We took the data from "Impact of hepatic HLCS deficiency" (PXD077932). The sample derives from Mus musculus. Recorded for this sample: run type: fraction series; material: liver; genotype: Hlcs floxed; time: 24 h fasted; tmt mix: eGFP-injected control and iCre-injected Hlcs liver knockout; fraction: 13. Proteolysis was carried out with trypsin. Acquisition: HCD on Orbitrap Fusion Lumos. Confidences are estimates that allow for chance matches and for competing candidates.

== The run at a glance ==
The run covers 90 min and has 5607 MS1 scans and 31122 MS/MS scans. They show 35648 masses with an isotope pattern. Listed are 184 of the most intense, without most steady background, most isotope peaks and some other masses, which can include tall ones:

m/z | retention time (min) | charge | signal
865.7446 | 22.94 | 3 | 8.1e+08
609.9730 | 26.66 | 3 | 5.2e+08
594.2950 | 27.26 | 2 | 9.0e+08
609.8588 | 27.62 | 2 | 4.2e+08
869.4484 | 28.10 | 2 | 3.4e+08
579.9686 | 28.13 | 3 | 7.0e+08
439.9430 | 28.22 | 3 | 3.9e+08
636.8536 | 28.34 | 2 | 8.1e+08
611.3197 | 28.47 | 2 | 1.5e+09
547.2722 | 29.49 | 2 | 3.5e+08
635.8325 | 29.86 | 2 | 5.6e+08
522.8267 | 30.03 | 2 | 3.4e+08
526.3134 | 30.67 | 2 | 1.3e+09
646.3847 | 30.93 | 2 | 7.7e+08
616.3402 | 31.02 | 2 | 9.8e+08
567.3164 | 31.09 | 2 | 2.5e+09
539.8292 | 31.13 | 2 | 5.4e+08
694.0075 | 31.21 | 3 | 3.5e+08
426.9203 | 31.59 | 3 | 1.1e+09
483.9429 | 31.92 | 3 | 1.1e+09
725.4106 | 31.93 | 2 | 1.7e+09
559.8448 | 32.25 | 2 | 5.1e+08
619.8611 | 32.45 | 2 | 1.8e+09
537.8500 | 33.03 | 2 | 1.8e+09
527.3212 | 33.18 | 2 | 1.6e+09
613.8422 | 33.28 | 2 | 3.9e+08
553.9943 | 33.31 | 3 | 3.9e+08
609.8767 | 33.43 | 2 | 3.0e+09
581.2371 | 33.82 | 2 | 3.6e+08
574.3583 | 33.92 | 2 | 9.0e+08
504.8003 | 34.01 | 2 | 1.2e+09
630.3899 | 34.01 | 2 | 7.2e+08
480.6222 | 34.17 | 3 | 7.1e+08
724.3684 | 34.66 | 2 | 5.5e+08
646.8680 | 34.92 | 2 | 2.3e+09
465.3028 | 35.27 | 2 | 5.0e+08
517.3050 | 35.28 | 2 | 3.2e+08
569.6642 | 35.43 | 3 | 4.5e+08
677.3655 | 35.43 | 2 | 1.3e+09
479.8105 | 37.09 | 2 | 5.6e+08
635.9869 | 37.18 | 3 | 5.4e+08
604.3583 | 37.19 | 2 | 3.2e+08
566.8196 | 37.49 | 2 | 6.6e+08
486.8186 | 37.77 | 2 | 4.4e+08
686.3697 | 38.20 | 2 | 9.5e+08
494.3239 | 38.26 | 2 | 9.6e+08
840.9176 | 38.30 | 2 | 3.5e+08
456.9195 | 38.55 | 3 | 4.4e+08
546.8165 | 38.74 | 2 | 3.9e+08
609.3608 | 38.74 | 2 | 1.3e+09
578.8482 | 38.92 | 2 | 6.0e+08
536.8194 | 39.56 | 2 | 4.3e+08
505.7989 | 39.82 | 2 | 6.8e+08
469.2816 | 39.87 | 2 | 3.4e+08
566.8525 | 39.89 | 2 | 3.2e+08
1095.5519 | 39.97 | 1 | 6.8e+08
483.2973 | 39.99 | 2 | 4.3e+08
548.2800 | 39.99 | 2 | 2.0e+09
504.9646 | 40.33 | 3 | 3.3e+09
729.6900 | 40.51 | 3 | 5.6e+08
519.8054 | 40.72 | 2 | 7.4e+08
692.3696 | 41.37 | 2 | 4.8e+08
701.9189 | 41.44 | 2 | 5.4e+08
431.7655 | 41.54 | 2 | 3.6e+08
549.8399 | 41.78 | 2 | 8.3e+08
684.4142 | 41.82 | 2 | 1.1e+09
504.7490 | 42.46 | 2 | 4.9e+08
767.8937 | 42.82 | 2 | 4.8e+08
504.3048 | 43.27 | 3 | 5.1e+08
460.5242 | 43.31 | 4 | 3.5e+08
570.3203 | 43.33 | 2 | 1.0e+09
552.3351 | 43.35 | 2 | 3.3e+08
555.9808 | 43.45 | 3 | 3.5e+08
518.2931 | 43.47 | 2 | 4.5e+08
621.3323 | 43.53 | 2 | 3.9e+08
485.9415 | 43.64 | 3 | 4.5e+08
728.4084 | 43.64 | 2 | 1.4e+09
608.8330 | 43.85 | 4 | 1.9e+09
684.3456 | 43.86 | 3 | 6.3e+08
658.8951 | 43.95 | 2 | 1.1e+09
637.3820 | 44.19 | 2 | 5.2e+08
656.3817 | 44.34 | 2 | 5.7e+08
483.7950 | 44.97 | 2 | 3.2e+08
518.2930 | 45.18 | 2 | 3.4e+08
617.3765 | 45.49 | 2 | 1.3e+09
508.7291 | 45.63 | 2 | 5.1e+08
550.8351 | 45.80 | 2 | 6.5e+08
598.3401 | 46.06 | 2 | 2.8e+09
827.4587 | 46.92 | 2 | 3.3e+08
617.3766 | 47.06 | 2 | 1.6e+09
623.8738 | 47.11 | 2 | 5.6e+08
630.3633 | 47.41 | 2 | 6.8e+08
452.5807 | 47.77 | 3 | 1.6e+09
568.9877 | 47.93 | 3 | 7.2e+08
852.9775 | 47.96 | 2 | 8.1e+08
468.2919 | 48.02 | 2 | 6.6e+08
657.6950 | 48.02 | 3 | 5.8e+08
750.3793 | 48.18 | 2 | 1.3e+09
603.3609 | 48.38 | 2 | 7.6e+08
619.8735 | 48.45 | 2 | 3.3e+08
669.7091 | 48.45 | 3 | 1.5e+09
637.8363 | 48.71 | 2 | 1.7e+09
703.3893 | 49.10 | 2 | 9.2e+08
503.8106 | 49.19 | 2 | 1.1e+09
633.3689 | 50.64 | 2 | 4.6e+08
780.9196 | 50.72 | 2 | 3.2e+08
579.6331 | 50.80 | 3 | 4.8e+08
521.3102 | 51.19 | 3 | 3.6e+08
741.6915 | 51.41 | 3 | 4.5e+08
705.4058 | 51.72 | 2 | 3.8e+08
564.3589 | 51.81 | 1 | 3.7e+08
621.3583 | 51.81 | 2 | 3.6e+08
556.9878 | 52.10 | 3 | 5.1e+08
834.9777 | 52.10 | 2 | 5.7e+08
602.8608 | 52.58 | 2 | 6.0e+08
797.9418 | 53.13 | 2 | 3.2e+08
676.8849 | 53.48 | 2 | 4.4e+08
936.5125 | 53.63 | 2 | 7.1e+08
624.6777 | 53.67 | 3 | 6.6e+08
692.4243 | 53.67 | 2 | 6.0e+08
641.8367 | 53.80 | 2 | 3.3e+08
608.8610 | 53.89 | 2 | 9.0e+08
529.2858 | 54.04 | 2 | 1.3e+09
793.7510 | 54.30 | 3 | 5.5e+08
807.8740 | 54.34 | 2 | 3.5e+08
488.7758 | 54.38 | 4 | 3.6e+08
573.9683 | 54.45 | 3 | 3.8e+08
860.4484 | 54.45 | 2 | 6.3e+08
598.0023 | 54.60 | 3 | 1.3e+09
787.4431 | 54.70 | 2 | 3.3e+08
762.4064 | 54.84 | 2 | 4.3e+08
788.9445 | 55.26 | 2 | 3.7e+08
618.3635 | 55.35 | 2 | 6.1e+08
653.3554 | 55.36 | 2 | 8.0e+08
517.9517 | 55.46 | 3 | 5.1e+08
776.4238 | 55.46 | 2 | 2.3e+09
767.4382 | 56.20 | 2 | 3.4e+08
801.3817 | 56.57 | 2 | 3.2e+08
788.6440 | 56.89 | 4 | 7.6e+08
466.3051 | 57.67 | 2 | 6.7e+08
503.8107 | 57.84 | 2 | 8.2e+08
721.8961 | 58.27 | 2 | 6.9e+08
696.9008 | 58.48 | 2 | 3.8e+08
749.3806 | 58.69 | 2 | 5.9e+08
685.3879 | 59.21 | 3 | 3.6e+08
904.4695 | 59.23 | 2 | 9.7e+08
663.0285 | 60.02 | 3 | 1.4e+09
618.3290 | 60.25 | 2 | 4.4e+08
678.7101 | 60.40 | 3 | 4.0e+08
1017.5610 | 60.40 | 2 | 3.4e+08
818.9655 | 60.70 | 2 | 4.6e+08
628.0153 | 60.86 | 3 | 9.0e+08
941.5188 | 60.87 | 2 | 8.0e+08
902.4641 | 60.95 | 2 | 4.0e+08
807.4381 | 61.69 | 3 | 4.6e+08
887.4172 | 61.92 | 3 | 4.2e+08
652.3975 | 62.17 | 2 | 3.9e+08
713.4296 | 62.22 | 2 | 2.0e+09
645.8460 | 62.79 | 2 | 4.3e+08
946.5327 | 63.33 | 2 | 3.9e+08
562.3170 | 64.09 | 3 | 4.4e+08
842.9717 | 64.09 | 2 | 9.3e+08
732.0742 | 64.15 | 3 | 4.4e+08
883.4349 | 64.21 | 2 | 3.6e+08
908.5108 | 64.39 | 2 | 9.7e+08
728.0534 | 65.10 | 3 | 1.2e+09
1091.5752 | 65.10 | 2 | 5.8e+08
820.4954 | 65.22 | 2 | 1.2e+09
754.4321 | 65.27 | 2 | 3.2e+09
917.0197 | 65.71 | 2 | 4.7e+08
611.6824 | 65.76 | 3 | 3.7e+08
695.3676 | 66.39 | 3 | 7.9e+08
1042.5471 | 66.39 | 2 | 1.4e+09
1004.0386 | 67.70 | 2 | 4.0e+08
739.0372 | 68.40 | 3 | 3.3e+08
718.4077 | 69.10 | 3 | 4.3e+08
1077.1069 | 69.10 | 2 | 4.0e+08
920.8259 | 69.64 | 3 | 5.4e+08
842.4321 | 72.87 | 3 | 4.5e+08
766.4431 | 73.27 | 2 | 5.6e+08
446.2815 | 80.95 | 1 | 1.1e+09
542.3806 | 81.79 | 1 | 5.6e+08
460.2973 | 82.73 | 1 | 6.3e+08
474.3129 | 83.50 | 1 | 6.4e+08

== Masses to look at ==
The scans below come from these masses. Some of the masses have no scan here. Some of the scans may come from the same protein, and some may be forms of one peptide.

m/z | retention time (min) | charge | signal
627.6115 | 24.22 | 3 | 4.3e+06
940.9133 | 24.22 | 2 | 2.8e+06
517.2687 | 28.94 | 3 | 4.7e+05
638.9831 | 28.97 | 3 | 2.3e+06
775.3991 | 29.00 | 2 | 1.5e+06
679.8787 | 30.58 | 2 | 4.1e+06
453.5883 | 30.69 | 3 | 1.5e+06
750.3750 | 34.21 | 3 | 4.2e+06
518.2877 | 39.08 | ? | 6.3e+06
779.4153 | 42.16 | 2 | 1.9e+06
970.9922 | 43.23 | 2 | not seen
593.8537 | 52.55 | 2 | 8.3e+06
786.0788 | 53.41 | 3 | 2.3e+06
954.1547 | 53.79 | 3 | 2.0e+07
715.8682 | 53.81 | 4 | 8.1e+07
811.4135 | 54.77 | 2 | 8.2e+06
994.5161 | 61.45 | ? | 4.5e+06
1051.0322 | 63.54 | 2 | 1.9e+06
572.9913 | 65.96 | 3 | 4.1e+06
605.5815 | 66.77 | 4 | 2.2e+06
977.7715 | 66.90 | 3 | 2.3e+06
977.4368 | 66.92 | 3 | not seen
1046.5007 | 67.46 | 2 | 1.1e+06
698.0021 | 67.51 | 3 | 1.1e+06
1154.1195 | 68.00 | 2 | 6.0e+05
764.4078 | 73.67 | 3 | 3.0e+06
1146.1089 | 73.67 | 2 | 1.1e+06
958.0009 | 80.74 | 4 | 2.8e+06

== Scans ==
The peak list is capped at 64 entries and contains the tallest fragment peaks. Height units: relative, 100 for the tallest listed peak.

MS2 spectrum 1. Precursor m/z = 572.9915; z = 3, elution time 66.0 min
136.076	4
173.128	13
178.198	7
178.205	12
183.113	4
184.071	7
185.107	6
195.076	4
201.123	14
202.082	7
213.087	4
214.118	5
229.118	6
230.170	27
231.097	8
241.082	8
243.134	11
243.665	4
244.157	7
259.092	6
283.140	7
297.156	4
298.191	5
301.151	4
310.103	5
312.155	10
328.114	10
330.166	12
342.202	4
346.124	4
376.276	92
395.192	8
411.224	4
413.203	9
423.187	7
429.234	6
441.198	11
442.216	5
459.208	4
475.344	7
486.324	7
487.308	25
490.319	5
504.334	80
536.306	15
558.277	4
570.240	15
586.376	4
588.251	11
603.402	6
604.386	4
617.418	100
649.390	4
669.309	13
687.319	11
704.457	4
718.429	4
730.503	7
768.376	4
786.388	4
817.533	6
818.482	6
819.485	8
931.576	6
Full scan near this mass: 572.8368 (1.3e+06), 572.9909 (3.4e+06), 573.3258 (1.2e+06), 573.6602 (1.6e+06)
What it could be: no peptide assigned

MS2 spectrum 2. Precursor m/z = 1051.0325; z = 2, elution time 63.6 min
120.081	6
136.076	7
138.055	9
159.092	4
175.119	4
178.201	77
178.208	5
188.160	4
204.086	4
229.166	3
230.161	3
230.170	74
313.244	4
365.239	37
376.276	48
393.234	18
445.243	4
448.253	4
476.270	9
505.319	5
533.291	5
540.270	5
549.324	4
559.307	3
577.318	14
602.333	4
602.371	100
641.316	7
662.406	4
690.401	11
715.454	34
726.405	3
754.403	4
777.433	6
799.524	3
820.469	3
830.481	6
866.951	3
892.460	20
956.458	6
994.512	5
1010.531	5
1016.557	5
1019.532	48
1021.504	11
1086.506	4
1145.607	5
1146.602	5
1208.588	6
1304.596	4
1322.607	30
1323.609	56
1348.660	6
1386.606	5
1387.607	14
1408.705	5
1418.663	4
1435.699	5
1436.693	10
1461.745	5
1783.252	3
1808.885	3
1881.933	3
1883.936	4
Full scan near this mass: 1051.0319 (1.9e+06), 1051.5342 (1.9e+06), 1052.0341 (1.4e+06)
What it could be:
1. [TMT6plex]-YM[Oxidation]TISDEWDIPEK[TMT6plex] - very strong, 99%
From: Eukaryotic translation initiation factor 3 subunit B (Eif3b, Q8JZQ9)
Peak assignments: immonium Y 136.076; immonium W 159.092; cleaved tag 230.170; a(1) 365.239; y(1) 376.276; b(1) 393.234; b(2)-64 476.270; y(2) 505.319; b(2) 540.270; b(3)-64 577.318; y(3) 602.371; b(3) 641.316; b(4)-64 690.401; y(4) 715.454; a(4) 726.405; b(4) 754.403; b(5)-64 777.433; y(5) 830.481; b(6)-64 892.460; b(6) 956.458; y(6) 1016.557; b(7)-64 1021.504; y(7) 1145.607; y(7) M+1 1146.602; b(9)-64 1322.607; b(9) 1386.606; b(10)-64 1435.699

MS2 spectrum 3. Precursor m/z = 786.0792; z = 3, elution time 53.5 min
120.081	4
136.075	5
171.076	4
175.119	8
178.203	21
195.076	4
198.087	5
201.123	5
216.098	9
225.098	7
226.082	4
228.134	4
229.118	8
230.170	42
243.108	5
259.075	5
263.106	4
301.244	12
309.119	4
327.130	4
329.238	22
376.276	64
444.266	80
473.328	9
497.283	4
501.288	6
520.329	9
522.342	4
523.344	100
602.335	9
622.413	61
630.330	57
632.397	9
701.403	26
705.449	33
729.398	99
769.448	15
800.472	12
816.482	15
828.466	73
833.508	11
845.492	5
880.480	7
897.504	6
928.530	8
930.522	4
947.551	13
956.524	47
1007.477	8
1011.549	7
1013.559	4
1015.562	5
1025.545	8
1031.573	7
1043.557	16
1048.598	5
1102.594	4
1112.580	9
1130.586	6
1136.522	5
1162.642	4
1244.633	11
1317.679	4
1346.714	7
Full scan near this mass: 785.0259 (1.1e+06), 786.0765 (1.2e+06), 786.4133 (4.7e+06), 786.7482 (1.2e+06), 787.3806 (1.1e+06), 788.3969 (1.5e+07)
What it could be:
1. [TMT6plex]-VN[Deamidated]GEVVQSSNTNQM[Oxidation]VFK[TMT6plex] - very strong, 99%
From: Oxaloacetate tautomerase Fahd2a, mitochondrial (Fahd2a, Q3TC72)
Peak assignments: immonium F 120.081; QS-18 internal 198.087; EV-28 internal 201.123; QS internal 216.098; VQ internal 228.134; EV internal 229.118; cleaved tag 230.170; NQ internal 243.108; a(1) 301.244; b(1) 329.238; y(1) 376.276; b(2) 444.266; b(3) 501.288; y(2) 523.344; a(4) 602.335; y(3) 622.413; b(4) 630.330; a(5) 701.403; y(4)-64 705.449; b(5) 729.398; y(4) 769.448; a(6) 800.472; b(6) 828.466; y(5)-64 833.508; y(5)-17 880.480; y(5) 897.504; a(7) 928.530; y(6)-64 947.551; b(7) 956.524; y(6) 1011.549; a(8) 1015.562; b(8)-18 1025.545; b(8) 1043.557; y(7)-64 1048.598; a(9) 1102.594; b(9) 1130.586; y(8)-64 1162.642; b(10) 1244.633

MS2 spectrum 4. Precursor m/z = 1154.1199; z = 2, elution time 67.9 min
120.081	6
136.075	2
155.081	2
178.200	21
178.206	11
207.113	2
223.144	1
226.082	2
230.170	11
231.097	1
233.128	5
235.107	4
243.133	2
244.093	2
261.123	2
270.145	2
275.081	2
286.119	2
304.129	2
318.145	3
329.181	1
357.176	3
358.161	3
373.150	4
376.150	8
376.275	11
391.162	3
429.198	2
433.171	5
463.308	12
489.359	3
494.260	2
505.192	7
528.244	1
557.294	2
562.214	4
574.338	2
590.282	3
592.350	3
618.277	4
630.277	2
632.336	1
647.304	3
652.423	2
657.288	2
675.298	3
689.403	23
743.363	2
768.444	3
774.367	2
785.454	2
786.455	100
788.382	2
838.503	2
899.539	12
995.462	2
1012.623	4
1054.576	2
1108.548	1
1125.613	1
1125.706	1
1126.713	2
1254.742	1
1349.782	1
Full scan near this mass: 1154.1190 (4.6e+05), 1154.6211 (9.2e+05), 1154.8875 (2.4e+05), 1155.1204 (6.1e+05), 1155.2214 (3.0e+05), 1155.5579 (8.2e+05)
What it could be:
1. FSSSIVGPYDEIILPPESK[TMT6plex] - very strong, 99%
From: Oxaloacetate tautomerase Fahd2a, mitochondrial (Fahd2a, Q3TC72)
Peak assignments: immonium F 120.081; immonium Y 136.075; GP internal 155.081; a(2) 207.113; cleaved tag 230.170; PY-28 internal 233.128; b(2) 235.107; EI internal 243.133; PY internal 261.123; b(3)-18 304.129; GPY internal 318.145; DEI internal 358.161; PYD internal 376.150; y(1) 376.275; b(4)-18 391.162; GPYD internal 433.171; y(2) 463.308; PYDE internal 505.192; y(3)-18 574.338; y(3) 592.350; PYDEI internal 618.277; y(4) 689.403; y(5)-18 768.444; y(5) 786.455; y(6) 899.539; y(7) 1012.623; y(8) 1125.706; y(8) M+1 1126.713; y(9) 1254.742

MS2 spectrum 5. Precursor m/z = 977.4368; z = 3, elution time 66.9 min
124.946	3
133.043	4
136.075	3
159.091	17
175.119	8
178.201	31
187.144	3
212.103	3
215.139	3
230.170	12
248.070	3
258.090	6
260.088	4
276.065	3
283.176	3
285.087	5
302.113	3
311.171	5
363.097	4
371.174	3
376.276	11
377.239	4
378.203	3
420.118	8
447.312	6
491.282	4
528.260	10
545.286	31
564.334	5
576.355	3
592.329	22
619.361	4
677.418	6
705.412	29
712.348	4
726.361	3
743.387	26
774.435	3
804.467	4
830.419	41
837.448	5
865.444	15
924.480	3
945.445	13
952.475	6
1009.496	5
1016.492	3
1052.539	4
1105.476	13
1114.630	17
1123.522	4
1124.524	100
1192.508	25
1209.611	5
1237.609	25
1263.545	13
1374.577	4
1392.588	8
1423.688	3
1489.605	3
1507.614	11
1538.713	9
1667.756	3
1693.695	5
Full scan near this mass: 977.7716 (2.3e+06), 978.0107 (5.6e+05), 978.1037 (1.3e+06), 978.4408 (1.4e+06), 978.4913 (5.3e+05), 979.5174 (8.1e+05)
What it could be:
1. [TMT6plex]-FGGTIC[Carbamidomethyl]SGDIWDEASC[Carbamidomethyl]DSPTPC[Carbamidomethyl]LR - very strong, 99%
From: Complement component C8 alpha chain (C8a, Q8K182)
Peak assignments: immonium C(cam) 133.043; immonium W 159.091; y(1) 175.119; TI-28 internal 187.144; TI internal 215.139; cleaved tag 230.170; C[Carbamidomethyl]S internal 248.070; PC[Carbamidomethyl] internal 258.090; SGD internal 260.088; C[Carbamidomethyl]D internal 276.065; WD internal 302.113; SC[Carbamidomethyl]D internal 363.097; PC[Carbamidomethyl]L internal 371.174; b(1) 377.239; C[Carbamidomethyl]SGD internal 420.118; b(3) 491.282; y(4)-17 528.260; y(4) 545.286; a(4) 564.334; b(4) 592.329; a(5) 677.418; b(5) 705.412; y(6)-17 726.361; y(6) 743.387; y(7) 830.419; a(6) 837.448; b(6) 865.444; a(7) 924.480; y(8) 945.445; b(7) 952.475; b(8) 1009.496; y(9) 1105.476; b(9) 1124.524; y(10) 1192.508; a(10) 1209.611; b(10) 1237.609; y(11) 1263.545; y(12)-18 1374.577; y(12) 1392.588; b(11) 1423.688; y(13)-18 1489.605; y(13) 1507.614; b(12) 1538.713; b(13) 1667.756; y(14) 1693.695

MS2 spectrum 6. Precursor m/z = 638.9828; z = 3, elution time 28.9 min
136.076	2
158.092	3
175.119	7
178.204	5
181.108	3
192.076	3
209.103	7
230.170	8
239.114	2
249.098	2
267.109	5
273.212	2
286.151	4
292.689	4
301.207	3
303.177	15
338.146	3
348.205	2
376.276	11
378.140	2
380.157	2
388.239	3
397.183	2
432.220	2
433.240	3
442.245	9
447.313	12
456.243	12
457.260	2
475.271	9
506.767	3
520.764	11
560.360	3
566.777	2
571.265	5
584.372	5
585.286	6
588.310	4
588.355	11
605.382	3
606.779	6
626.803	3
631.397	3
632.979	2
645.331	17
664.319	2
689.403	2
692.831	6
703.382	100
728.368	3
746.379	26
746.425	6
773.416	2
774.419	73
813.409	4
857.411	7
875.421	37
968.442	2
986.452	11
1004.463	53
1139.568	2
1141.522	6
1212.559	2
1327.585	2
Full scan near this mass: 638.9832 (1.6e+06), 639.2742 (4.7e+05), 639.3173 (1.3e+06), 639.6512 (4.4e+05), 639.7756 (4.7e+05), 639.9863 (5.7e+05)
What it could be:
1. [TMT6plex]-ASSLDAHEETGGVEQR - very strong, 99%
From: Serine/threonine-protein phosphatase 4 regulatory subunit 1 (Ppp4r1, Q8K2V1)
Peak assignments: y(1)-17 158.092; y(1) 175.119; AH-28 internal 181.108; AH internal 209.103; cleaved tag 230.170; HE-28 internal 239.114; HE-18 internal 249.098; HE internal 267.109; a(1) 273.212; y(2)-17 286.151; b(1) 301.207; y(2) 303.177; AHE internal 338.146; b(2) 388.239; y(3) 432.220; b(7)(2+) 456.243; b(3)-18 457.260; b(3) 475.271; b(8)(2+) 520.764; a(4) 560.360; y(10)(2+) 571.265; b(9)(2+) 585.286; y(5) 588.310; b(4) 588.355; y(11)(2+) 606.779; b(10)-18(2+) 626.803; prec-18(3+) 632.979; y(6) 645.331; b(11)(2+) 664.319; b(12)(2+) 692.831; b(5) 703.382; y(7)-18 728.368; y(7) 746.379; a(6) 746.425; b(6) 774.419; y(8)-18 857.411; y(8) 875.421; y(9)-18 986.452; y(9) 1004.463; y(10) 1141.522; y(11) 1212.559; y(12) 1327.585

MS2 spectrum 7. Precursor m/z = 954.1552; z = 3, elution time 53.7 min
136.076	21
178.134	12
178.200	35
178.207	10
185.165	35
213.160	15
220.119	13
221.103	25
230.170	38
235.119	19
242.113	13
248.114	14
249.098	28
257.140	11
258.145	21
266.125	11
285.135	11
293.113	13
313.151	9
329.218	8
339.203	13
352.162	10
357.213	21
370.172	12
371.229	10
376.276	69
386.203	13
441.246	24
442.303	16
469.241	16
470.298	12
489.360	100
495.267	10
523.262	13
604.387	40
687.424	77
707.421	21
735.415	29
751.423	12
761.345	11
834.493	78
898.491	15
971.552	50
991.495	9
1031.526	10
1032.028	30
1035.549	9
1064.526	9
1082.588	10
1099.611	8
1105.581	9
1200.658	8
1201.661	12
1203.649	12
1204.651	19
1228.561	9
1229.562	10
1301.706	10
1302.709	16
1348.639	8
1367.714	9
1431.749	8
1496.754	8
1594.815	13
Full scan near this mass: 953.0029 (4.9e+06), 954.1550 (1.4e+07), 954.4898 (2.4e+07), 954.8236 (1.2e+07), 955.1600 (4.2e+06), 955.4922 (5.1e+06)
What it could be:
1. LVSGIQHPGSAGVYETTQHFM[Oxidation]DIK[TMT6plex] - strong, 90%
From: Protein ERGIC-53 (Lman1, Q9D0F3)
Peak assignments: immonium Y 136.076; a(2) 185.165; b(2) 213.160; cleaved tag 230.170; PGS internal 242.113; SGI internal 258.145; PGSA internal 313.151; a(4) 329.218; b(4)-18 339.203; b(4) 357.213; PGSAG internal 370.172; y(1) 376.276; SGIQ internal 386.203; a(5) 442.303; PGSAGV internal 469.241; b(5) 470.298; y(2) 489.360; y(3) 604.387; y(4)-64 687.424; a(7) 707.421; b(7) 735.415; y(4) 751.423; y(5)-64 834.493; y(5) 898.491; y(6)-64 971.552; y(6) 1035.549; y(7)-64 1099.611; y(8)-64 1200.658; y(8)-64 M+1 1201.661; b(13) 1203.649; y(9)-64 1301.706

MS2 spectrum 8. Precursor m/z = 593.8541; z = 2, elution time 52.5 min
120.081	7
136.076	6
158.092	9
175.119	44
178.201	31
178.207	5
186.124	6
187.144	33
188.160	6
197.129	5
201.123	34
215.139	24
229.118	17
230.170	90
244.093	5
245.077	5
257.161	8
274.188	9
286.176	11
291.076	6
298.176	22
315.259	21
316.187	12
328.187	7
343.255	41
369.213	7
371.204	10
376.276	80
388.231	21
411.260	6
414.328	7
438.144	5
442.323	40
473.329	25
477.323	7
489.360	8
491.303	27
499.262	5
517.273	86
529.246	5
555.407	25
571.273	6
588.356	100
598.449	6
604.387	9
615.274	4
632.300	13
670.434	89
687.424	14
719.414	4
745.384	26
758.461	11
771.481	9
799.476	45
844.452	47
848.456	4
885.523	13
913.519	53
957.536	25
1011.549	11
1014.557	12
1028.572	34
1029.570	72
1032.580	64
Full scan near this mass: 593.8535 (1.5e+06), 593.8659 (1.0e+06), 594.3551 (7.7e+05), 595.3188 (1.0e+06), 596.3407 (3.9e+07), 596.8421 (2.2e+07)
What it could be:
1. [TMT6plex]-LVLDENVR - very strong, 99%
From: Phosphatidylglycerophosphatase and protein-tyrosine phosphatase 1 (Ptpmt1, Q66GT5)
Peak assignments: y(1)-17 158.092; y(1) 175.119; LD-28 internal 201.123; LD internal 229.118; cleaved tag 230.170; EN internal 244.093; DE internal 245.077; y(2)-17 257.161; y(2) 274.188; a(1) 315.259; VLD internal 328.187; b(1) 343.255; y(3)-17 371.204; y(3) 388.231; a(2) 414.328; b(2) 442.323; y(4)-18 499.262; y(4) 517.273; b(3) 555.407; y(5)-17 615.274; y(5) 632.300; b(4) 670.434; y(6) 745.384; a(5) 771.481; b(5) 799.476; y(7) 844.452; a(6) 885.523; b(6) 913.519

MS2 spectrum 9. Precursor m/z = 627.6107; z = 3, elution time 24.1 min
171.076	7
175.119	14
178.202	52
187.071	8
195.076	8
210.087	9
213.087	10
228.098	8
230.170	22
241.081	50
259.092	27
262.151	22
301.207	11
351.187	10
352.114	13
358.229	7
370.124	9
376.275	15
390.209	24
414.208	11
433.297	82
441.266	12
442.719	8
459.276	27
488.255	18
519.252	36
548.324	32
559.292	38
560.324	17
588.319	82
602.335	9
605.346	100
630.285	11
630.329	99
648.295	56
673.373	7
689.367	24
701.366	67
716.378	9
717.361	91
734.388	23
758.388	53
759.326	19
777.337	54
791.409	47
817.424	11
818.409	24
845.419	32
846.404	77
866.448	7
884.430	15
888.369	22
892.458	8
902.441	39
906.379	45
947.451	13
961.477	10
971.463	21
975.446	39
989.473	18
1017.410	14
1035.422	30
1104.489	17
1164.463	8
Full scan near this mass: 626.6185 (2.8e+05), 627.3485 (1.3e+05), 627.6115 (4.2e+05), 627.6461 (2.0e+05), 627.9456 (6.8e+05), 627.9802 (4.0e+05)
What it could be:
1. [TMT6plex]-AGTEEEEEEEEQSR - very strong, 99%
From: Proteasome assembly chaperone 1 (Psmg1, Q9JK23)
Peak assignments: y(1) 175.119; cleaved tag 230.170; y(2) 262.151; b(1) 301.207; b(2) 358.229; y(3) 390.209; b(3)-18 441.266; b(3) 459.276; y(4) 519.252; a(4) 560.324; b(4) 588.319; y(5)-18 630.285; y(5) 648.295; a(5) 689.367; b(5) 717.361; y(6)-18 759.326; y(6) 777.337; a(6) 818.409; b(6) 846.404; y(7)-18 888.369; y(7) 906.379; a(7) 947.451; b(7) 975.446; y(8)-18 1017.410; y(8) 1035.422; b(8) 1104.489; y(9) 1164.463
Probably mixed in: [TMT6plex]-EEAAAGSGSTGEGDGK[TMT6plex]/3 at m/z 627.65, with y(1) 376.275; y(2) 433.297; b(2) 488.255; y(3) 548.324; b(3) 559.292; y(4) 605.346; b(4) 630.329; b(5) 701.366; y(5) 734.388; b(6) 758.388; y(6) 791.409; b(7) 845.419; y(7) 892.458; b(8) 902.441; b(9) 989.473

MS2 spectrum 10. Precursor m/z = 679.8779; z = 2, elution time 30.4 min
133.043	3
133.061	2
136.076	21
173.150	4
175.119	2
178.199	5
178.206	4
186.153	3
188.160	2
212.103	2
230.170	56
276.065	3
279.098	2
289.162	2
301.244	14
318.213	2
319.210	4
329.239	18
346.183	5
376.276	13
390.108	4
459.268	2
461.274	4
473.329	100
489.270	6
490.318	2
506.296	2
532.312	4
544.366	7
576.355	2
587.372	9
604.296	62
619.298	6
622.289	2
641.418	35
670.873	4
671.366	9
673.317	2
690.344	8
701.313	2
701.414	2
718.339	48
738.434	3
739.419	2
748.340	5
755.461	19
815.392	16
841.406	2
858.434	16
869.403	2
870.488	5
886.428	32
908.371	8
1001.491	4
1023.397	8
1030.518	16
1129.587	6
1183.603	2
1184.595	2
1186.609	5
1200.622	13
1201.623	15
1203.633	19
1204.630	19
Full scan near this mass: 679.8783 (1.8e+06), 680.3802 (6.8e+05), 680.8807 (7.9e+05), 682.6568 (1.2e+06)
What it could be:
1. [TMT6plex]-VC[Carbamidomethyl]DNPAPK[TMT6plex] - very strong, 99%
From: Properdin (Cfp, P11680)
Peak assignments: immonium C(cam) 133.043; NP internal 212.103; cleaved tag 230.170; C[Carbamidomethyl]D internal 276.065; a(1) 301.244; b(1) 329.239; y(1) 376.276; C[Carbamidomethyl]DN internal 390.108; a(2) 461.274; y(2) 473.329; b(2) 489.270; y(3) 544.366; b(3) 604.296; y(4) 641.418; prec-18(2+) 670.873; prec-17(2+) 671.366; a(4) 690.344; b(4)-17 701.313; b(4) 718.339; y(5)-17 738.434; y(5) 755.461; b(5) 815.392; a(6) 858.434; b(6)-17 869.403; y(6) 870.488; b(6) 886.428; y(7) 1030.518

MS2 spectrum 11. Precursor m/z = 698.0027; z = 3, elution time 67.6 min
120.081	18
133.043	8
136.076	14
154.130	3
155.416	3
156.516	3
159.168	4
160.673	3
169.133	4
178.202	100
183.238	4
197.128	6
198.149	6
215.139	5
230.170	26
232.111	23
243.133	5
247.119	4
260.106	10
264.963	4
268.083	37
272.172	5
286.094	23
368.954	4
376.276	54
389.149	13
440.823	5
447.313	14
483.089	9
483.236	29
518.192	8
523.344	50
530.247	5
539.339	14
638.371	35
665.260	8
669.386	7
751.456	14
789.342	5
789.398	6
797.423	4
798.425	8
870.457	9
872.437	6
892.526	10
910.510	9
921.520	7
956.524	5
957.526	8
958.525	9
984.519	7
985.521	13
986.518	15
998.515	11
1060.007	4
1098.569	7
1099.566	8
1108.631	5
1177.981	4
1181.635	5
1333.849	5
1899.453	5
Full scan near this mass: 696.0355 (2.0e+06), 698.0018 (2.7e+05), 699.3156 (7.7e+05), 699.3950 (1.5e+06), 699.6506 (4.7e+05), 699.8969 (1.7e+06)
What it could be:
1. C[Carbamidomethyl]VEEFQSLTSC[Carbamidomethyl]LDFK[TMT6plex] - very strong, 99%
From: Apolipoprotein M (Apom, Q9Z1R3)
Peak assignments: immonium F 120.081; a(1) 133.043; cleaved tag 230.170; a(2) 232.111; b(2) 260.106; y(1) 376.276; b(3) 389.149; b(4) 518.192; y(2) 523.344; y(3) 638.371; b(5) 665.260; y(4) 751.456; y(6) 998.515; y(7) 1099.566

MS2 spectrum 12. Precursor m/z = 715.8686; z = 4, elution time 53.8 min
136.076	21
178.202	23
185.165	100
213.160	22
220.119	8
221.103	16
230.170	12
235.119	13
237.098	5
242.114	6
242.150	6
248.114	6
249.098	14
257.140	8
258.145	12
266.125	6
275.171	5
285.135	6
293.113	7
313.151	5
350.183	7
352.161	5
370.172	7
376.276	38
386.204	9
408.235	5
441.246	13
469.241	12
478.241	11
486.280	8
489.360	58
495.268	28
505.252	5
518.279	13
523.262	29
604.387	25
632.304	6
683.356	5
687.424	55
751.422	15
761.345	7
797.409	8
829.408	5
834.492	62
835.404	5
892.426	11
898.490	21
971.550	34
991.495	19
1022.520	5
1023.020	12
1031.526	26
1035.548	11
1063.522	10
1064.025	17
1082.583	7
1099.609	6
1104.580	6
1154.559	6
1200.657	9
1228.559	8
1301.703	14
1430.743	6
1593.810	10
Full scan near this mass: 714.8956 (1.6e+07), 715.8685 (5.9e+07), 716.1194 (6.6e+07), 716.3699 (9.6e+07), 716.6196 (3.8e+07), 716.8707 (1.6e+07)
The same neutral mass as scan 7, in a different charge state and at about the same time. The peaks in common include scan 7's b(2), y(1), y(2), y(3), y(4), y(5) and y(6).
What it could be:
1. LVSGIQHPGSAGVYETTQHFM[Oxidation]DIK[TMT6plex] - very strong, 99%
From: Protein ERGIC-53 (Lman1, Q9D0F3)
Peak assignments: immonium Y 136.076; a(2) 185.165; b(2) 213.160; cleaved tag 230.170; PGS internal 242.114; SGI internal 258.145; PGSA internal 313.151; PGSAG internal 370.172; y(1) 376.276; SGIQ internal 386.204; PGSAGV internal 469.241; y(6)-64(2+) 486.280; y(2) 489.360; y(6)(2+) 518.279; y(3) 604.387; y(9)(2+) 683.356; y(4)-64 687.424; y(4) 751.422; y(11)-64(2+) 797.409; y(11)(2+) 829.408; y(5)-64 834.492; y(5) 898.490; y(6)-64 971.550; y(17)-64(2+) 1031.526; y(6) 1035.548; y(17)(2+) 1063.522; y(17)(2+) M+1 1064.025; y(7)-64 1099.609; b(12) 1104.580; y(8)-64 1200.657; y(9)-64 1301.703; y(10)-64 1430.743; y(11)-64 1593.810

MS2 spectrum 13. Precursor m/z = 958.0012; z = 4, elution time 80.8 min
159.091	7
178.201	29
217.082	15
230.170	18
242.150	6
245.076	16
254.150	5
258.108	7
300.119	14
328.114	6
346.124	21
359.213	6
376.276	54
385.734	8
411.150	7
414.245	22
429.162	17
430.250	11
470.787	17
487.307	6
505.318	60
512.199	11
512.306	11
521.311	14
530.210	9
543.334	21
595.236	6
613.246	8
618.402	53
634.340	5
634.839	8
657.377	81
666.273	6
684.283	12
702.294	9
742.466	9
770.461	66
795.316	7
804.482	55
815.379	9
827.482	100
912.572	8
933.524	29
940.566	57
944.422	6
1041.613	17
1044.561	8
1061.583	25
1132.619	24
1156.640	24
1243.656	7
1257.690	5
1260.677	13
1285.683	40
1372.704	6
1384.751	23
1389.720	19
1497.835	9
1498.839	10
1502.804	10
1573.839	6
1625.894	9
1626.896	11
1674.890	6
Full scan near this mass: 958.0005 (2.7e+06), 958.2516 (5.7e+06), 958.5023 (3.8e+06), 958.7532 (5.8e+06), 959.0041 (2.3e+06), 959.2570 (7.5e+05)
What it could be:
1. [TMT6plex]-EALNIGLTDEVLQPSDETTALEQAQEWLEK[TMT6plex] - very strong, 99%
From: Ethylmalonyl-CoA decarboxylase (Echdc1, Q9D9V3)
Peak assignments: immonium W 159.091; TD internal 217.082; cleaved tag 230.170; LQ internal 242.150; DE internal 245.076; EQ internal 258.108; PSD internal 300.119; TDE-18 internal 328.114; TDE internal 346.124; b(1) 359.213; y(1) 376.276; PSDE internal 429.162; b(2) 430.250; y(2)-18 487.307; y(2) 505.318; PSDET internal 530.210; b(3) 543.334; y(3) 618.402; b(4) 657.377; a(5) 742.466; b(5) 770.461; y(4) 804.482; b(6) 827.482; a(7) 912.572; y(5) 933.524; b(7) 940.566; b(8) 1041.613; y(6)-17 1044.561; y(6) 1061.583; y(7) 1132.619; b(9) 1156.640; y(8)-17 1243.656; a(10) 1257.690; y(8) 1260.677; b(10) 1285.683; y(9)-17 1372.704; b(11) 1384.751; y(9) 1389.720; b(12) 1497.835; b(12) M+1 1498.839; y(10) 1502.804; y(11) 1573.839; b(13) 1625.894; b(13) M+1 1626.896; y(12) 1674.890

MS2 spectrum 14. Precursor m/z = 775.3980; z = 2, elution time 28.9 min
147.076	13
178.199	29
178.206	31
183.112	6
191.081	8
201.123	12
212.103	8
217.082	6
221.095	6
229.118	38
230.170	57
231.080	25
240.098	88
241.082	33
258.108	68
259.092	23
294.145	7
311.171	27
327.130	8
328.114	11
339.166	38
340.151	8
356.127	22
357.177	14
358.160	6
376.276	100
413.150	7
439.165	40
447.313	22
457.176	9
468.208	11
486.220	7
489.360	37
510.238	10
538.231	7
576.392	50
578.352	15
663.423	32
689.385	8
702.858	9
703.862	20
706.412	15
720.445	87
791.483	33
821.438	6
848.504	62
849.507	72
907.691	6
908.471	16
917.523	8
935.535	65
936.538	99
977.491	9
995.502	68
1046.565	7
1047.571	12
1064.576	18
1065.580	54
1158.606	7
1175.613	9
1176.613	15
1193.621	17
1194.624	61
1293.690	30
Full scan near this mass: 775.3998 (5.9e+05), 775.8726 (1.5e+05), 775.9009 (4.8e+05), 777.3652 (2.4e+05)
What it could be:
1. EQVEESGAGSSLK[TMT6plex] - very strong, 99%
From: Golgb1 protein (Golgb1, B2RWW2)
Peak assignments: SL-18 internal 183.112; SL internal 201.123; ES internal 217.082; VE internal 229.118; cleaved tag 230.170; b(2)-18 240.098; b(2)-17 241.082; b(2) 258.108; EE internal 259.092; b(3)-18 339.166; b(3)-17 340.151; b(3) 357.177; VEE internal 358.160; y(1) 376.276; b(4)-18 468.208; b(4) 486.220; y(2) 489.360; y(3) 576.392; y(4) 663.423; y(5) 720.445; y(6) 791.483; y(7) 848.504; y(8)-18 917.523; y(8) 935.535; y(9)-18 1046.565; y(9) 1064.576; y(10)-18 1175.613; y(10) 1193.621

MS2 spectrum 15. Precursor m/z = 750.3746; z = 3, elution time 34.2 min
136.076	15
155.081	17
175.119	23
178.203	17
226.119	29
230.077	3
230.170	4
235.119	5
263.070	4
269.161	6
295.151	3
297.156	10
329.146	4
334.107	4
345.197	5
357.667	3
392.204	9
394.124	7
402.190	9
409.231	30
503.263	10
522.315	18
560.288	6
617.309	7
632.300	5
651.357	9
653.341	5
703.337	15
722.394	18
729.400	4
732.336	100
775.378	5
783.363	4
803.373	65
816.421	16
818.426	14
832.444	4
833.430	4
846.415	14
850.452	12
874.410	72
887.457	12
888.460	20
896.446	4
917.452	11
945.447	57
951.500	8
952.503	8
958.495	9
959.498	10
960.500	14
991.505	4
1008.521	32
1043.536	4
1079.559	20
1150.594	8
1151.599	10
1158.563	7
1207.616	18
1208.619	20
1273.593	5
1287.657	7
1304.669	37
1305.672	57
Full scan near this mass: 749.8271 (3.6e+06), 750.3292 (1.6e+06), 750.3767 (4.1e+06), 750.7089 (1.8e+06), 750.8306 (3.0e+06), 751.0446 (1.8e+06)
What it could be:
1. [TMT6plex]-DGTGGDAAAPGAAGTQAELPHR - very strong, 99%
From: Protein ERGIC-53 (Lman1, Q9D0F3)
Peak assignments: PG internal 155.081; y(1) 175.119; APG internal 226.119; GGD internal 230.077; cleaved tag 230.170; PH internal 235.119; y(2)-17 295.151; AAPG internal 297.156; QAE internal 329.146; b(1) 345.197; y(3)-17 392.204; y(3) 409.231; b(3) 503.263; y(4) 522.315; b(4) 560.288; b(5) 617.309; y(5) 651.357; y(6) 722.394; b(6) 732.336; a(7) 775.378; b(7) 803.373; y(7)-18 832.444; y(7)-17 833.430; a(8) 846.415; y(7) 850.452; b(8) 874.410; a(9) 917.452; b(9) 945.447; y(8) 951.500; y(8) M+1 952.503; y(9) 1008.521; y(10) 1079.559; y(11) 1150.594; y(11) M+1 1151.599; y(12) 1207.616; y(12) M+1 1208.619; y(13) 1304.669; y(13) M+1 1305.672

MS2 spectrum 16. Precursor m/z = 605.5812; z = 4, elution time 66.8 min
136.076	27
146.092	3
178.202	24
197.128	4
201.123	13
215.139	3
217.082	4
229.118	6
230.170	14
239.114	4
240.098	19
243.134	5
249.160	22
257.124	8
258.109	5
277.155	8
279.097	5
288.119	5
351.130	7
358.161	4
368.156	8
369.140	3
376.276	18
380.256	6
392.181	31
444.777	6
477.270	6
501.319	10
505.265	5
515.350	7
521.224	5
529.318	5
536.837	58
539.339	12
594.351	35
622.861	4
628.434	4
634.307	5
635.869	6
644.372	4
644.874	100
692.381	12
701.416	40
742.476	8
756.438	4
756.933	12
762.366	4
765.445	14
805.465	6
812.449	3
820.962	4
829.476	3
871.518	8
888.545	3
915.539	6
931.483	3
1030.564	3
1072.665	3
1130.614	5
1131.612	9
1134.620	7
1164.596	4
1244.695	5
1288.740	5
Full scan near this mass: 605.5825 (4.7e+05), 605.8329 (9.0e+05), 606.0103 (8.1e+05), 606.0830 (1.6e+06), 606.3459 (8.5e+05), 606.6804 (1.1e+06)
What it could be:
1. LYDIEQQQITDALENIRK[TMT6plex] - very strong, 99%
From: Lambda-crystallin homolog (Cryl1, Q99KP3)
Peak assignments: immonium Y 136.076; IT-18 internal 197.128; DI-28 internal 201.123; IT internal 215.139; TD internal 217.082; DI internal 229.118; cleaved tag 230.170; EQ-18 internal 240.098; IE internal 243.134; a(2) 249.160; QQ internal 257.124; EQ internal 258.109; b(2) 277.155; YD internal 279.097; TDA internal 288.119; DIE internal 358.161; y(1) 376.276; y(4)(2+) 380.256; b(3) 392.181; y(5)(2+) 444.777; a(4) 477.270; y(6)(2+) 501.319; b(4) 505.265; y(2)-17 515.350; YDIE internal 521.224; y(7)(2+) 536.837; y(8)(2+) 594.351; y(3)-17 628.434; b(5) 634.307; y(9)-18(2+) 635.869; y(9)(2+) 644.874; y(10)(2+) 701.416; y(4)-17 742.476; y(11)-18(2+) 756.438; y(11)-17(2+) 756.933; b(6) 762.366; y(11)(2+) 765.445; y(12)-17(2+) 820.962; y(12)(2+) 829.476; y(5)-17 871.518; y(5) 888.545; y(7) 1072.665; y(9) 1288.740

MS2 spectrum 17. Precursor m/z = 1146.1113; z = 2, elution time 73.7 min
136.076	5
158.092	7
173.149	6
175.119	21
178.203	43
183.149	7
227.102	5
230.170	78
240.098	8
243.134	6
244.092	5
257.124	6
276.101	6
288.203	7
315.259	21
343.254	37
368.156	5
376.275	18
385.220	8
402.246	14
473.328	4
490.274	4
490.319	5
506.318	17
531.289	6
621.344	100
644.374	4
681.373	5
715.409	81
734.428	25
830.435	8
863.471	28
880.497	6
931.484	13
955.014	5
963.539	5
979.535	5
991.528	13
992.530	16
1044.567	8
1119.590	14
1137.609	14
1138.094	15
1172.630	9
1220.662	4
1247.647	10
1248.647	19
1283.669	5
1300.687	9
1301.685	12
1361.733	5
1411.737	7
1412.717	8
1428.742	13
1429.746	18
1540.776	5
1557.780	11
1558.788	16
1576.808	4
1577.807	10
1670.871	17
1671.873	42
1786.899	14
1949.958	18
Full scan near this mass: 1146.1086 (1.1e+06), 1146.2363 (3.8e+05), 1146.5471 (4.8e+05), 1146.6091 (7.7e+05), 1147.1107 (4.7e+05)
What it could be:
1. [TMT6plex]-LYDIEQQQITDALENIR - very strong, 99%
From: Lambda-crystallin homolog (Cryl1, Q99KP3)
Peak assignments: immonium Y 136.076; y(1)-17 158.092; y(1) 175.119; cleaved tag 230.170; IE internal 243.134; EN internal 244.092; QQ internal 257.124; y(2) 288.203; a(1) 315.259; b(1) 343.254; y(3)-17 385.220; y(3) 402.246; b(2) 506.318; y(4) 531.289; b(3) 621.344; y(5) 644.374; y(6) 715.409; b(4) 734.428; y(7) 830.435; b(5) 863.471; y(8) 931.484; a(6) 963.539; b(6) 991.528; b(6) M+1 992.530; y(9) 1044.567; b(7) 1119.590; y(10) 1172.630; b(8) 1247.647; y(11)-17 1283.669; y(11) 1300.687; y(11) M+1 1301.685; y(12) 1428.742; y(12) M+1 1429.746; y(13) 1557.780; b(11)-18 1558.788; b(11) 1576.808; y(14) 1670.871

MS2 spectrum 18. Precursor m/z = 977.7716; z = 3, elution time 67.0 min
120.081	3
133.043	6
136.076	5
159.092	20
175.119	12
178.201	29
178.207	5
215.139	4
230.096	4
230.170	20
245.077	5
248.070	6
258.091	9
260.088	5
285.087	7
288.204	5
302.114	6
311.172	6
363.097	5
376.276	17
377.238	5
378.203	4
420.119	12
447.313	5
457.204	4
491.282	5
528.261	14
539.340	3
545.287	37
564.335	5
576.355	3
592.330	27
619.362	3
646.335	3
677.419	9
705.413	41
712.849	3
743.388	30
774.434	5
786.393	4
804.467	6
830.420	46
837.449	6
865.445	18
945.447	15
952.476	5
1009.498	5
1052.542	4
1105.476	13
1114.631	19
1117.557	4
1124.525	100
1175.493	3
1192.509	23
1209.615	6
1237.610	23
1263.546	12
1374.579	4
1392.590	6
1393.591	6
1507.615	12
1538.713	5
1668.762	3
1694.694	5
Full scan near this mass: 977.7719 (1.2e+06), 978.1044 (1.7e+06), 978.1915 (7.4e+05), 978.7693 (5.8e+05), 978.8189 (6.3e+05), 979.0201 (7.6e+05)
What it could be:
1. [TMT6plex]-FGGTIC[Carbamidomethyl]SGDIWDEASC[Carbamidomethyl]DSPTPC[Carbamidomethyl]LR at M+1 - very strong, 99%
From: Complement component C8 alpha chain (C8a, Q8K182)
Peak assignments: immonium F 120.081; immonium C(cam) 133.043; immonium W 159.092; y(1) 175.119; TI internal 215.139; PC[Carbamidomethyl]-28 internal 230.096; cleaved tag 230.170; DE internal 245.077; C[Carbamidomethyl]S internal 248.070; PC[Carbamidomethyl] internal 258.091; SGD internal 260.088; y(2) 288.204; WD internal 302.114; SC[Carbamidomethyl]D internal 363.097; b(1) 377.238; C[Carbamidomethyl]SGD internal 420.119; b(3) 491.282; y(4)-17 528.261; y(4) 545.287; a(4) 564.335; b(4) 592.330; y(5) 646.335; a(5) 677.419; b(5) 705.413; y(6) 743.388; y(7) 830.420; a(6) 837.449; b(6) 865.445; y(8) 945.447; b(7) 952.476; b(8) 1009.498; y(9) 1105.476; b(9) 1124.525; y(10)-17 1175.493; y(10) 1192.509; a(10) 1209.615; b(10) 1237.610; y(11) 1263.546; y(12)-18 1374.579; y(12) 1392.590; y(12) M+1 1393.591; y(13) 1507.615; b(12) 1538.713

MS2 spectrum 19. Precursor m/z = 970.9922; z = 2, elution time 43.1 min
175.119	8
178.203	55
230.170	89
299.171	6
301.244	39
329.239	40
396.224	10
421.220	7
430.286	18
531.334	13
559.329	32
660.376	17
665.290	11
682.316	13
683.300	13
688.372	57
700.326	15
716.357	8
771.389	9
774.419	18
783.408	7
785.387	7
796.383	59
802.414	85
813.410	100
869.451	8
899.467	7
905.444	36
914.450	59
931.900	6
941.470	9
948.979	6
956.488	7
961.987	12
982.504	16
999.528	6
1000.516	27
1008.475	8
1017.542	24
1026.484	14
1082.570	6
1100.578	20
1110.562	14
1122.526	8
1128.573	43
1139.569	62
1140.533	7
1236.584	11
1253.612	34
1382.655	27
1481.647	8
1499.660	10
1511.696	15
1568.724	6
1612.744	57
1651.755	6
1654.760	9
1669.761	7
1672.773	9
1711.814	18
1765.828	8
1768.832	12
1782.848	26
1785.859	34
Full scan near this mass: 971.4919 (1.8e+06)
What it could be:
1. [TMT6plex]-VTEENPTQPPSREDL - very strong, 99%
From: Protein disulfide isomerase Creld2 (Creld2, Q9CYA0)
Peak assignments: cleaved tag 230.170; a(1) 301.244; b(1) 329.239; b(2) 430.286; a(3) 531.334; b(3) 559.329; a(4) 660.376; PPSRED internal 682.316; b(4) 688.372; y(6) 716.357; a(5) 774.419; b(12)(2+) 783.408; b(5)-17 785.387; y(7)-17 796.383; b(5) 802.414; y(7) 813.410; b(6) 899.467; b(14)(2+) 905.444; y(8) 941.470; prec-18(2+) 961.987; b(7)-18 982.504; b(7) 1000.516; a(8) 1100.578; b(8)-18 1110.562; b(8) 1128.573; y(10) 1139.569; y(11)-17 1236.584; y(11) 1253.612; y(12) 1382.655; y(13) 1511.696; y(14) 1612.744

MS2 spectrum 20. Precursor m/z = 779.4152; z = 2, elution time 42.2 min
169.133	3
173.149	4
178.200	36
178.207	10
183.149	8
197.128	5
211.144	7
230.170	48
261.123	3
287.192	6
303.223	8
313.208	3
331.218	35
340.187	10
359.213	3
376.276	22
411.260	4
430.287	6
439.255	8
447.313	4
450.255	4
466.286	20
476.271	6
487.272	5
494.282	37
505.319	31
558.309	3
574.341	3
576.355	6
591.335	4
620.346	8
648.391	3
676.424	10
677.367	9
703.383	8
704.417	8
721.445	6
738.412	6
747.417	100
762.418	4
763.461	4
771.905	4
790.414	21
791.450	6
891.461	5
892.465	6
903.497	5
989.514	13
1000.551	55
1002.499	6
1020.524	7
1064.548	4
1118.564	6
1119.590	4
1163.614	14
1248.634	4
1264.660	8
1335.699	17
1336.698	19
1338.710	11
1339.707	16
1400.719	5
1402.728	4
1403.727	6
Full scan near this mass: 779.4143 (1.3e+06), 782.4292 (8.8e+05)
What it could be:
1. [TMT6plex]-TYPISM[Oxidation]DEK[TMT6plex] - very strong, 99%
From: Apolipoprotein C-II (Apoc2, Q05020)
Peak assignments: cleaved tag 230.170; a(1) 303.223; b(1) 331.218; y(1) 376.276; a(2) 466.286; b(2)-18 476.271; b(2) 494.282; y(2) 505.319; b(3) 591.335; y(3) 620.346; a(4) 676.424; y(4)-64 703.383; b(4) 704.417; prec-64(2+) 747.417; a(5) 763.461; y(5)-64 790.414; b(5) 791.450; y(6)-64 903.497; b(7)-64 989.514; y(7)-64 1000.551; y(7) 1064.548; b(8)-64 1118.564; y(8)-64 1163.614

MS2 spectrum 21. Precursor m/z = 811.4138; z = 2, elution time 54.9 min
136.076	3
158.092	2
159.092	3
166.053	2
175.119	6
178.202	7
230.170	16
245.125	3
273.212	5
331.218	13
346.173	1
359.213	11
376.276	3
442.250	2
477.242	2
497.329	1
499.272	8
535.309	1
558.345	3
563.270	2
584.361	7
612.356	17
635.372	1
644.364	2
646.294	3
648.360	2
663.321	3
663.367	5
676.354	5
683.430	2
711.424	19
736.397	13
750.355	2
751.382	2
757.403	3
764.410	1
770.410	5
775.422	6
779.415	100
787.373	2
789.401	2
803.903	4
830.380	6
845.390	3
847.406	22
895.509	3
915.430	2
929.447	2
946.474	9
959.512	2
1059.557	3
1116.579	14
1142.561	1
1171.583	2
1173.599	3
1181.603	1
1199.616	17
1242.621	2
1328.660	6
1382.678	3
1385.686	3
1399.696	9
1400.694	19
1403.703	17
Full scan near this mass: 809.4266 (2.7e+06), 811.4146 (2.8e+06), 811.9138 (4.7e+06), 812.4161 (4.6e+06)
What it could be:
1. [TMT6plex]-EM[Oxidation]GIVPSWGGTSR - very strong, 99%
From: Ethylmalonyl-CoA decarboxylase (Echdc1, Q9D9V3)
Peak assignments: y(1)-17 158.092; immonium W 159.092; y(1) 175.119; cleaved tag 230.170; y(2)-17 245.125; a(1) 331.218; y(3)-17 346.173; b(1) 359.213; b(2)-64 442.250; y(5) 477.242; b(3)-64 499.272; b(3) 563.270; b(4)-64 612.356; y(6)-17 646.294; a(4) 648.360; y(6) 663.321; b(4) 676.354; b(5)-64 711.424; y(7) 750.355; b(5) 775.422; prec-64(2+) 779.415; y(8)-17 830.380; y(8) 847.406; b(7)-64 895.509; y(9)-17 929.447; y(9) 946.474; b(7) 959.512; y(10) 1059.557; y(11) 1116.579; y(12)-64 1199.616

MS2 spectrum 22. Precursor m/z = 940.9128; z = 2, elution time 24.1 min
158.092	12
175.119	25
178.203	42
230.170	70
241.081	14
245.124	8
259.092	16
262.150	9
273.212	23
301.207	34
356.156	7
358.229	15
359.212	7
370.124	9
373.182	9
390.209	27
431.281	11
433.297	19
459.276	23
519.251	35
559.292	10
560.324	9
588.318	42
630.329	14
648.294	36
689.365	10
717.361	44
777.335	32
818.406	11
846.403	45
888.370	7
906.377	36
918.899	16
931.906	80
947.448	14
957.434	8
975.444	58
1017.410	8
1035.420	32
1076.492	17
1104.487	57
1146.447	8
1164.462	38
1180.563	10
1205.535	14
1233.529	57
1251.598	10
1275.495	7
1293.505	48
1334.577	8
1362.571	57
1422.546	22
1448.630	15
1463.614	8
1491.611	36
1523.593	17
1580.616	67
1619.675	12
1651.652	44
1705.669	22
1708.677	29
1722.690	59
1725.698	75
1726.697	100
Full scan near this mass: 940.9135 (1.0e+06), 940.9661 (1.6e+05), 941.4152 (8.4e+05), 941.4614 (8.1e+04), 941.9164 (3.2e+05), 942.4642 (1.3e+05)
The same neutral mass as scan 9, at another charge and at about the same time. Recurring here: scan 9's y(2), y(3), y(4), y(5), y(6), y(7), y(8) and y(9).
What it could be:
1. [TMT6plex]-AGTEEEEEEEEQSR - very strong, 99%
From: Proteasome assembly chaperone 1 (Psmg1, Q9JK23)
Peak assignments: y(1)-17 158.092; y(1) 175.119; cleaved tag 230.170; EE-18 internal 241.081; y(2)-17 245.124; EE internal 259.092; y(2) 262.150; a(1) 273.212; b(1) 301.207; b(2) 358.229; y(3)-17 373.182; y(3) 390.209; a(3) 431.281; b(3) 459.276; y(4) 519.251; a(4) 560.324; b(4) 588.318; y(5) 648.294; a(5) 689.365; b(5) 717.361; y(6) 777.335; a(6) 818.406; b(6) 846.403; y(7)-18 888.370; y(7) 906.377; prec-18(2+) 931.906; a(7) 947.448; b(7)-18 957.434; b(7) 975.444; y(8)-18 1017.410; y(8) 1035.420; a(8) 1076.492; b(8) 1104.487; y(9)-18 1146.447; y(9) 1164.462; a(9) 1205.535; b(9) 1233.529; y(10)-18 1275.495; y(10) 1293.505; a(10) 1334.577; b(10) 1362.571; y(11) 1422.546; a(11) 1463.614; b(11) 1491.611; y(12) 1523.593; y(13) 1580.616; b(12) 1619.675
Probably mixed in: [TMT6plex]-EEAAAGSGSTGEGDGK[TMT6plex]/2 at m/z 940.97, with y(2) 433.297; b(3) 559.292; b(4) 630.329; y(11) 1180.563; y(12) 1251.598; b(14) 1448.630

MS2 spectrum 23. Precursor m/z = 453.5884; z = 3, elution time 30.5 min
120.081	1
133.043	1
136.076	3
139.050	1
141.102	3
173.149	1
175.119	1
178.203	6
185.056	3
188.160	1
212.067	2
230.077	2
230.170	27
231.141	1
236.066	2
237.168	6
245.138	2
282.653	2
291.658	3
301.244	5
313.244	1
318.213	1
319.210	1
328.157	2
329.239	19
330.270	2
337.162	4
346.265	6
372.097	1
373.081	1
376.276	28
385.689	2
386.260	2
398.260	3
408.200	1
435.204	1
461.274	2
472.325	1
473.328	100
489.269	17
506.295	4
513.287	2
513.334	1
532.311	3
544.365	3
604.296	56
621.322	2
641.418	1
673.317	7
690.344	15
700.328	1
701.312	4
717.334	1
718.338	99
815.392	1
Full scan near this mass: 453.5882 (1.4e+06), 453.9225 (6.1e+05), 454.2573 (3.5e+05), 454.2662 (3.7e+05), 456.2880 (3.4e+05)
Same neutral mass as scan 10, at another charge and at about the same time. Recurring here: that scan's b(2), b(3), b(4), b(5), y(1), y(2), y(3) and y(4).
What it could be:
1. [TMT6plex]-VC[Carbamidomethyl]DNPAPK[TMT6plex] - very strong, 99%
From: Properdin (Cfp, P11680)
Peak assignments: immonium C(cam) 133.043; DN internal 230.077; cleaved tag 230.170; y(2)(2+) 237.168; a(1) 301.244; b(1) 329.239; y(1) 376.276; a(2) 461.274; y(2) 473.328; b(2) 489.269; y(3) 544.365; b(3) 604.296; y(4) 641.418; a(4) 690.344; b(4)-18 700.328; b(4)-17 701.312; b(4) 718.338; b(5) 815.392

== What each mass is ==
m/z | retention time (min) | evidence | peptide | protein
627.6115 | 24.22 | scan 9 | [TMT6plex]-AGTEEEEEEEEQSR | Psmg1
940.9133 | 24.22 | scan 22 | [TMT6plex]-AGTEEEEEEEEQSR | Psmg1
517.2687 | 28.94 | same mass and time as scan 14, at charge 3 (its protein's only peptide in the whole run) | EQVEESGAGSSLK[TMT6plex] | Golgb1 (rests on one peptide)
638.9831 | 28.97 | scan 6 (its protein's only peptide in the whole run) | [TMT6plex]-ASSLDAHEETGGVEQR | Ppp4r1 (rests on one peptide)
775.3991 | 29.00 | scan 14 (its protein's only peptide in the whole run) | EQVEESGAGSSLK[TMT6plex] | Golgb1 (rests on one peptide)
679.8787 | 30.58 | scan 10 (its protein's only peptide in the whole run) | [TMT6plex]-VC[Carbamidomethyl]DNPAPK[TMT6plex] | Cfp (rests on one peptide)
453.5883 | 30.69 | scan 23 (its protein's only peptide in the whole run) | [TMT6plex]-VC[Carbamidomethyl]DNPAPK[TMT6plex] | Cfp (rests on one peptide)
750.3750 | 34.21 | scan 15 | [TMT6plex]-DGTGGDAAAPGAAGTQAELPHR | Lman1
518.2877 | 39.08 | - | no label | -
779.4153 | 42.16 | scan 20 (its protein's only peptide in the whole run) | [TMT6plex]-TYPISM[Oxidation]DEK[TMT6plex] | Apoc2 (rests on one peptide)
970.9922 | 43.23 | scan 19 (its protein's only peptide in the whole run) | [TMT6plex]-VTEENPTQPPSREDL | Creld2 (rests on one peptide)
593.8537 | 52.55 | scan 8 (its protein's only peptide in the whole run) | [TMT6plex]-LVLDENVR | Ptpmt1 (rests on one peptide)
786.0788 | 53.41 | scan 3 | [TMT6plex]-VN[Deamidated]GEVVQSSNTNQM[Oxidation]VFK[TMT6plex] | Fahd2a
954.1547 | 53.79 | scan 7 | LVSGIQHPGSAGVYETTQHFM[Oxidation]DIK[TMT6plex] | Lman1
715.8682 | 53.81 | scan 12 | LVSGIQHPGSAGVYETTQHFM[Oxidation]DIK[TMT6plex] | Lman1
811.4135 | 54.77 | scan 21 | [TMT6plex]-EM[Oxidation]GIVPSWGGTSR | Echdc1
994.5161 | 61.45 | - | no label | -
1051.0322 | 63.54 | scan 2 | [TMT6plex]-YM[Oxidation]TISDEWDIPEK[TMT6plex] | Eif3b
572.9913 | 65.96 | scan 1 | no label | -
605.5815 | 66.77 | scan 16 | LYDIEQQQITDALENIRK[TMT6plex] | Cryl1
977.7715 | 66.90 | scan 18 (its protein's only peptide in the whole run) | [TMT6plex]-FGGTIC[Carbamidomethyl]SGDIWDEASC[Carbamidomethyl]DSPTPC[Carbamidomethyl]LR at M+1 | C8a (rests on one peptide)
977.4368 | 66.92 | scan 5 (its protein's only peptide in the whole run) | [TMT6plex]-FGGTIC[Carbamidomethyl]SGDIWDEASC[Carbamidomethyl]DSPTPC[Carbamidomethyl]LR | C8a (rests on one peptide)
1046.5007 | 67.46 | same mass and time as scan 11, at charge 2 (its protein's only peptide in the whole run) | C[Carbamidomethyl]VEEFQSLTSC[Carbamidomethyl]LDFK[TMT6plex] | Apom (rests on one peptide)
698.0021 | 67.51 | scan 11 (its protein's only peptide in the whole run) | C[Carbamidomethyl]VEEFQSLTSC[Carbamidomethyl]LDFK[TMT6plex] | Apom (rests on one peptide)
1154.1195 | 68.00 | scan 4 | FSSSIVGPYDEIILPPESK[TMT6plex] | Fahd2a
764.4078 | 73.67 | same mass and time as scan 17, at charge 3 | [TMT6plex]-LYDIEQQQITDALENIR | Cryl1
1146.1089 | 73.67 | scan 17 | [TMT6plex]-LYDIEQQQITDALENIR | Cryl1
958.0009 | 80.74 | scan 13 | [TMT6plex]-EALNIGLTDEVLQPSDETTALEQAQEWLEK[TMT6plex] | Echdc1

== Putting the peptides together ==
- Scans 3 and 4: 2 peptides of Oxaloacetate tautomerase Fahd2a, mitochondrial (Fahd2a, Q3TC72). These scans cover residues 136-154 and 238-254 of its 313 residues.
- Scans 7, 12 and 15: 2 peptides of Protein ERGIC-53 (Lman1, Q9D0F3). These scans cover residues 31-52 and 424-447 of its 517 residues.
- Scans 13 and 21: 2 peptides of Ethylmalonyl-CoA decarboxylase (Echdc1, Q9D9V3). These scans cover residues 201-213 and 237-266 of its 322 residues.
- Scans 16 and 17: 2 peptides of Lambda-crystallin homolog (Cryl1, Q99KP3). These scans cover residues 34-51 of its 319 residues.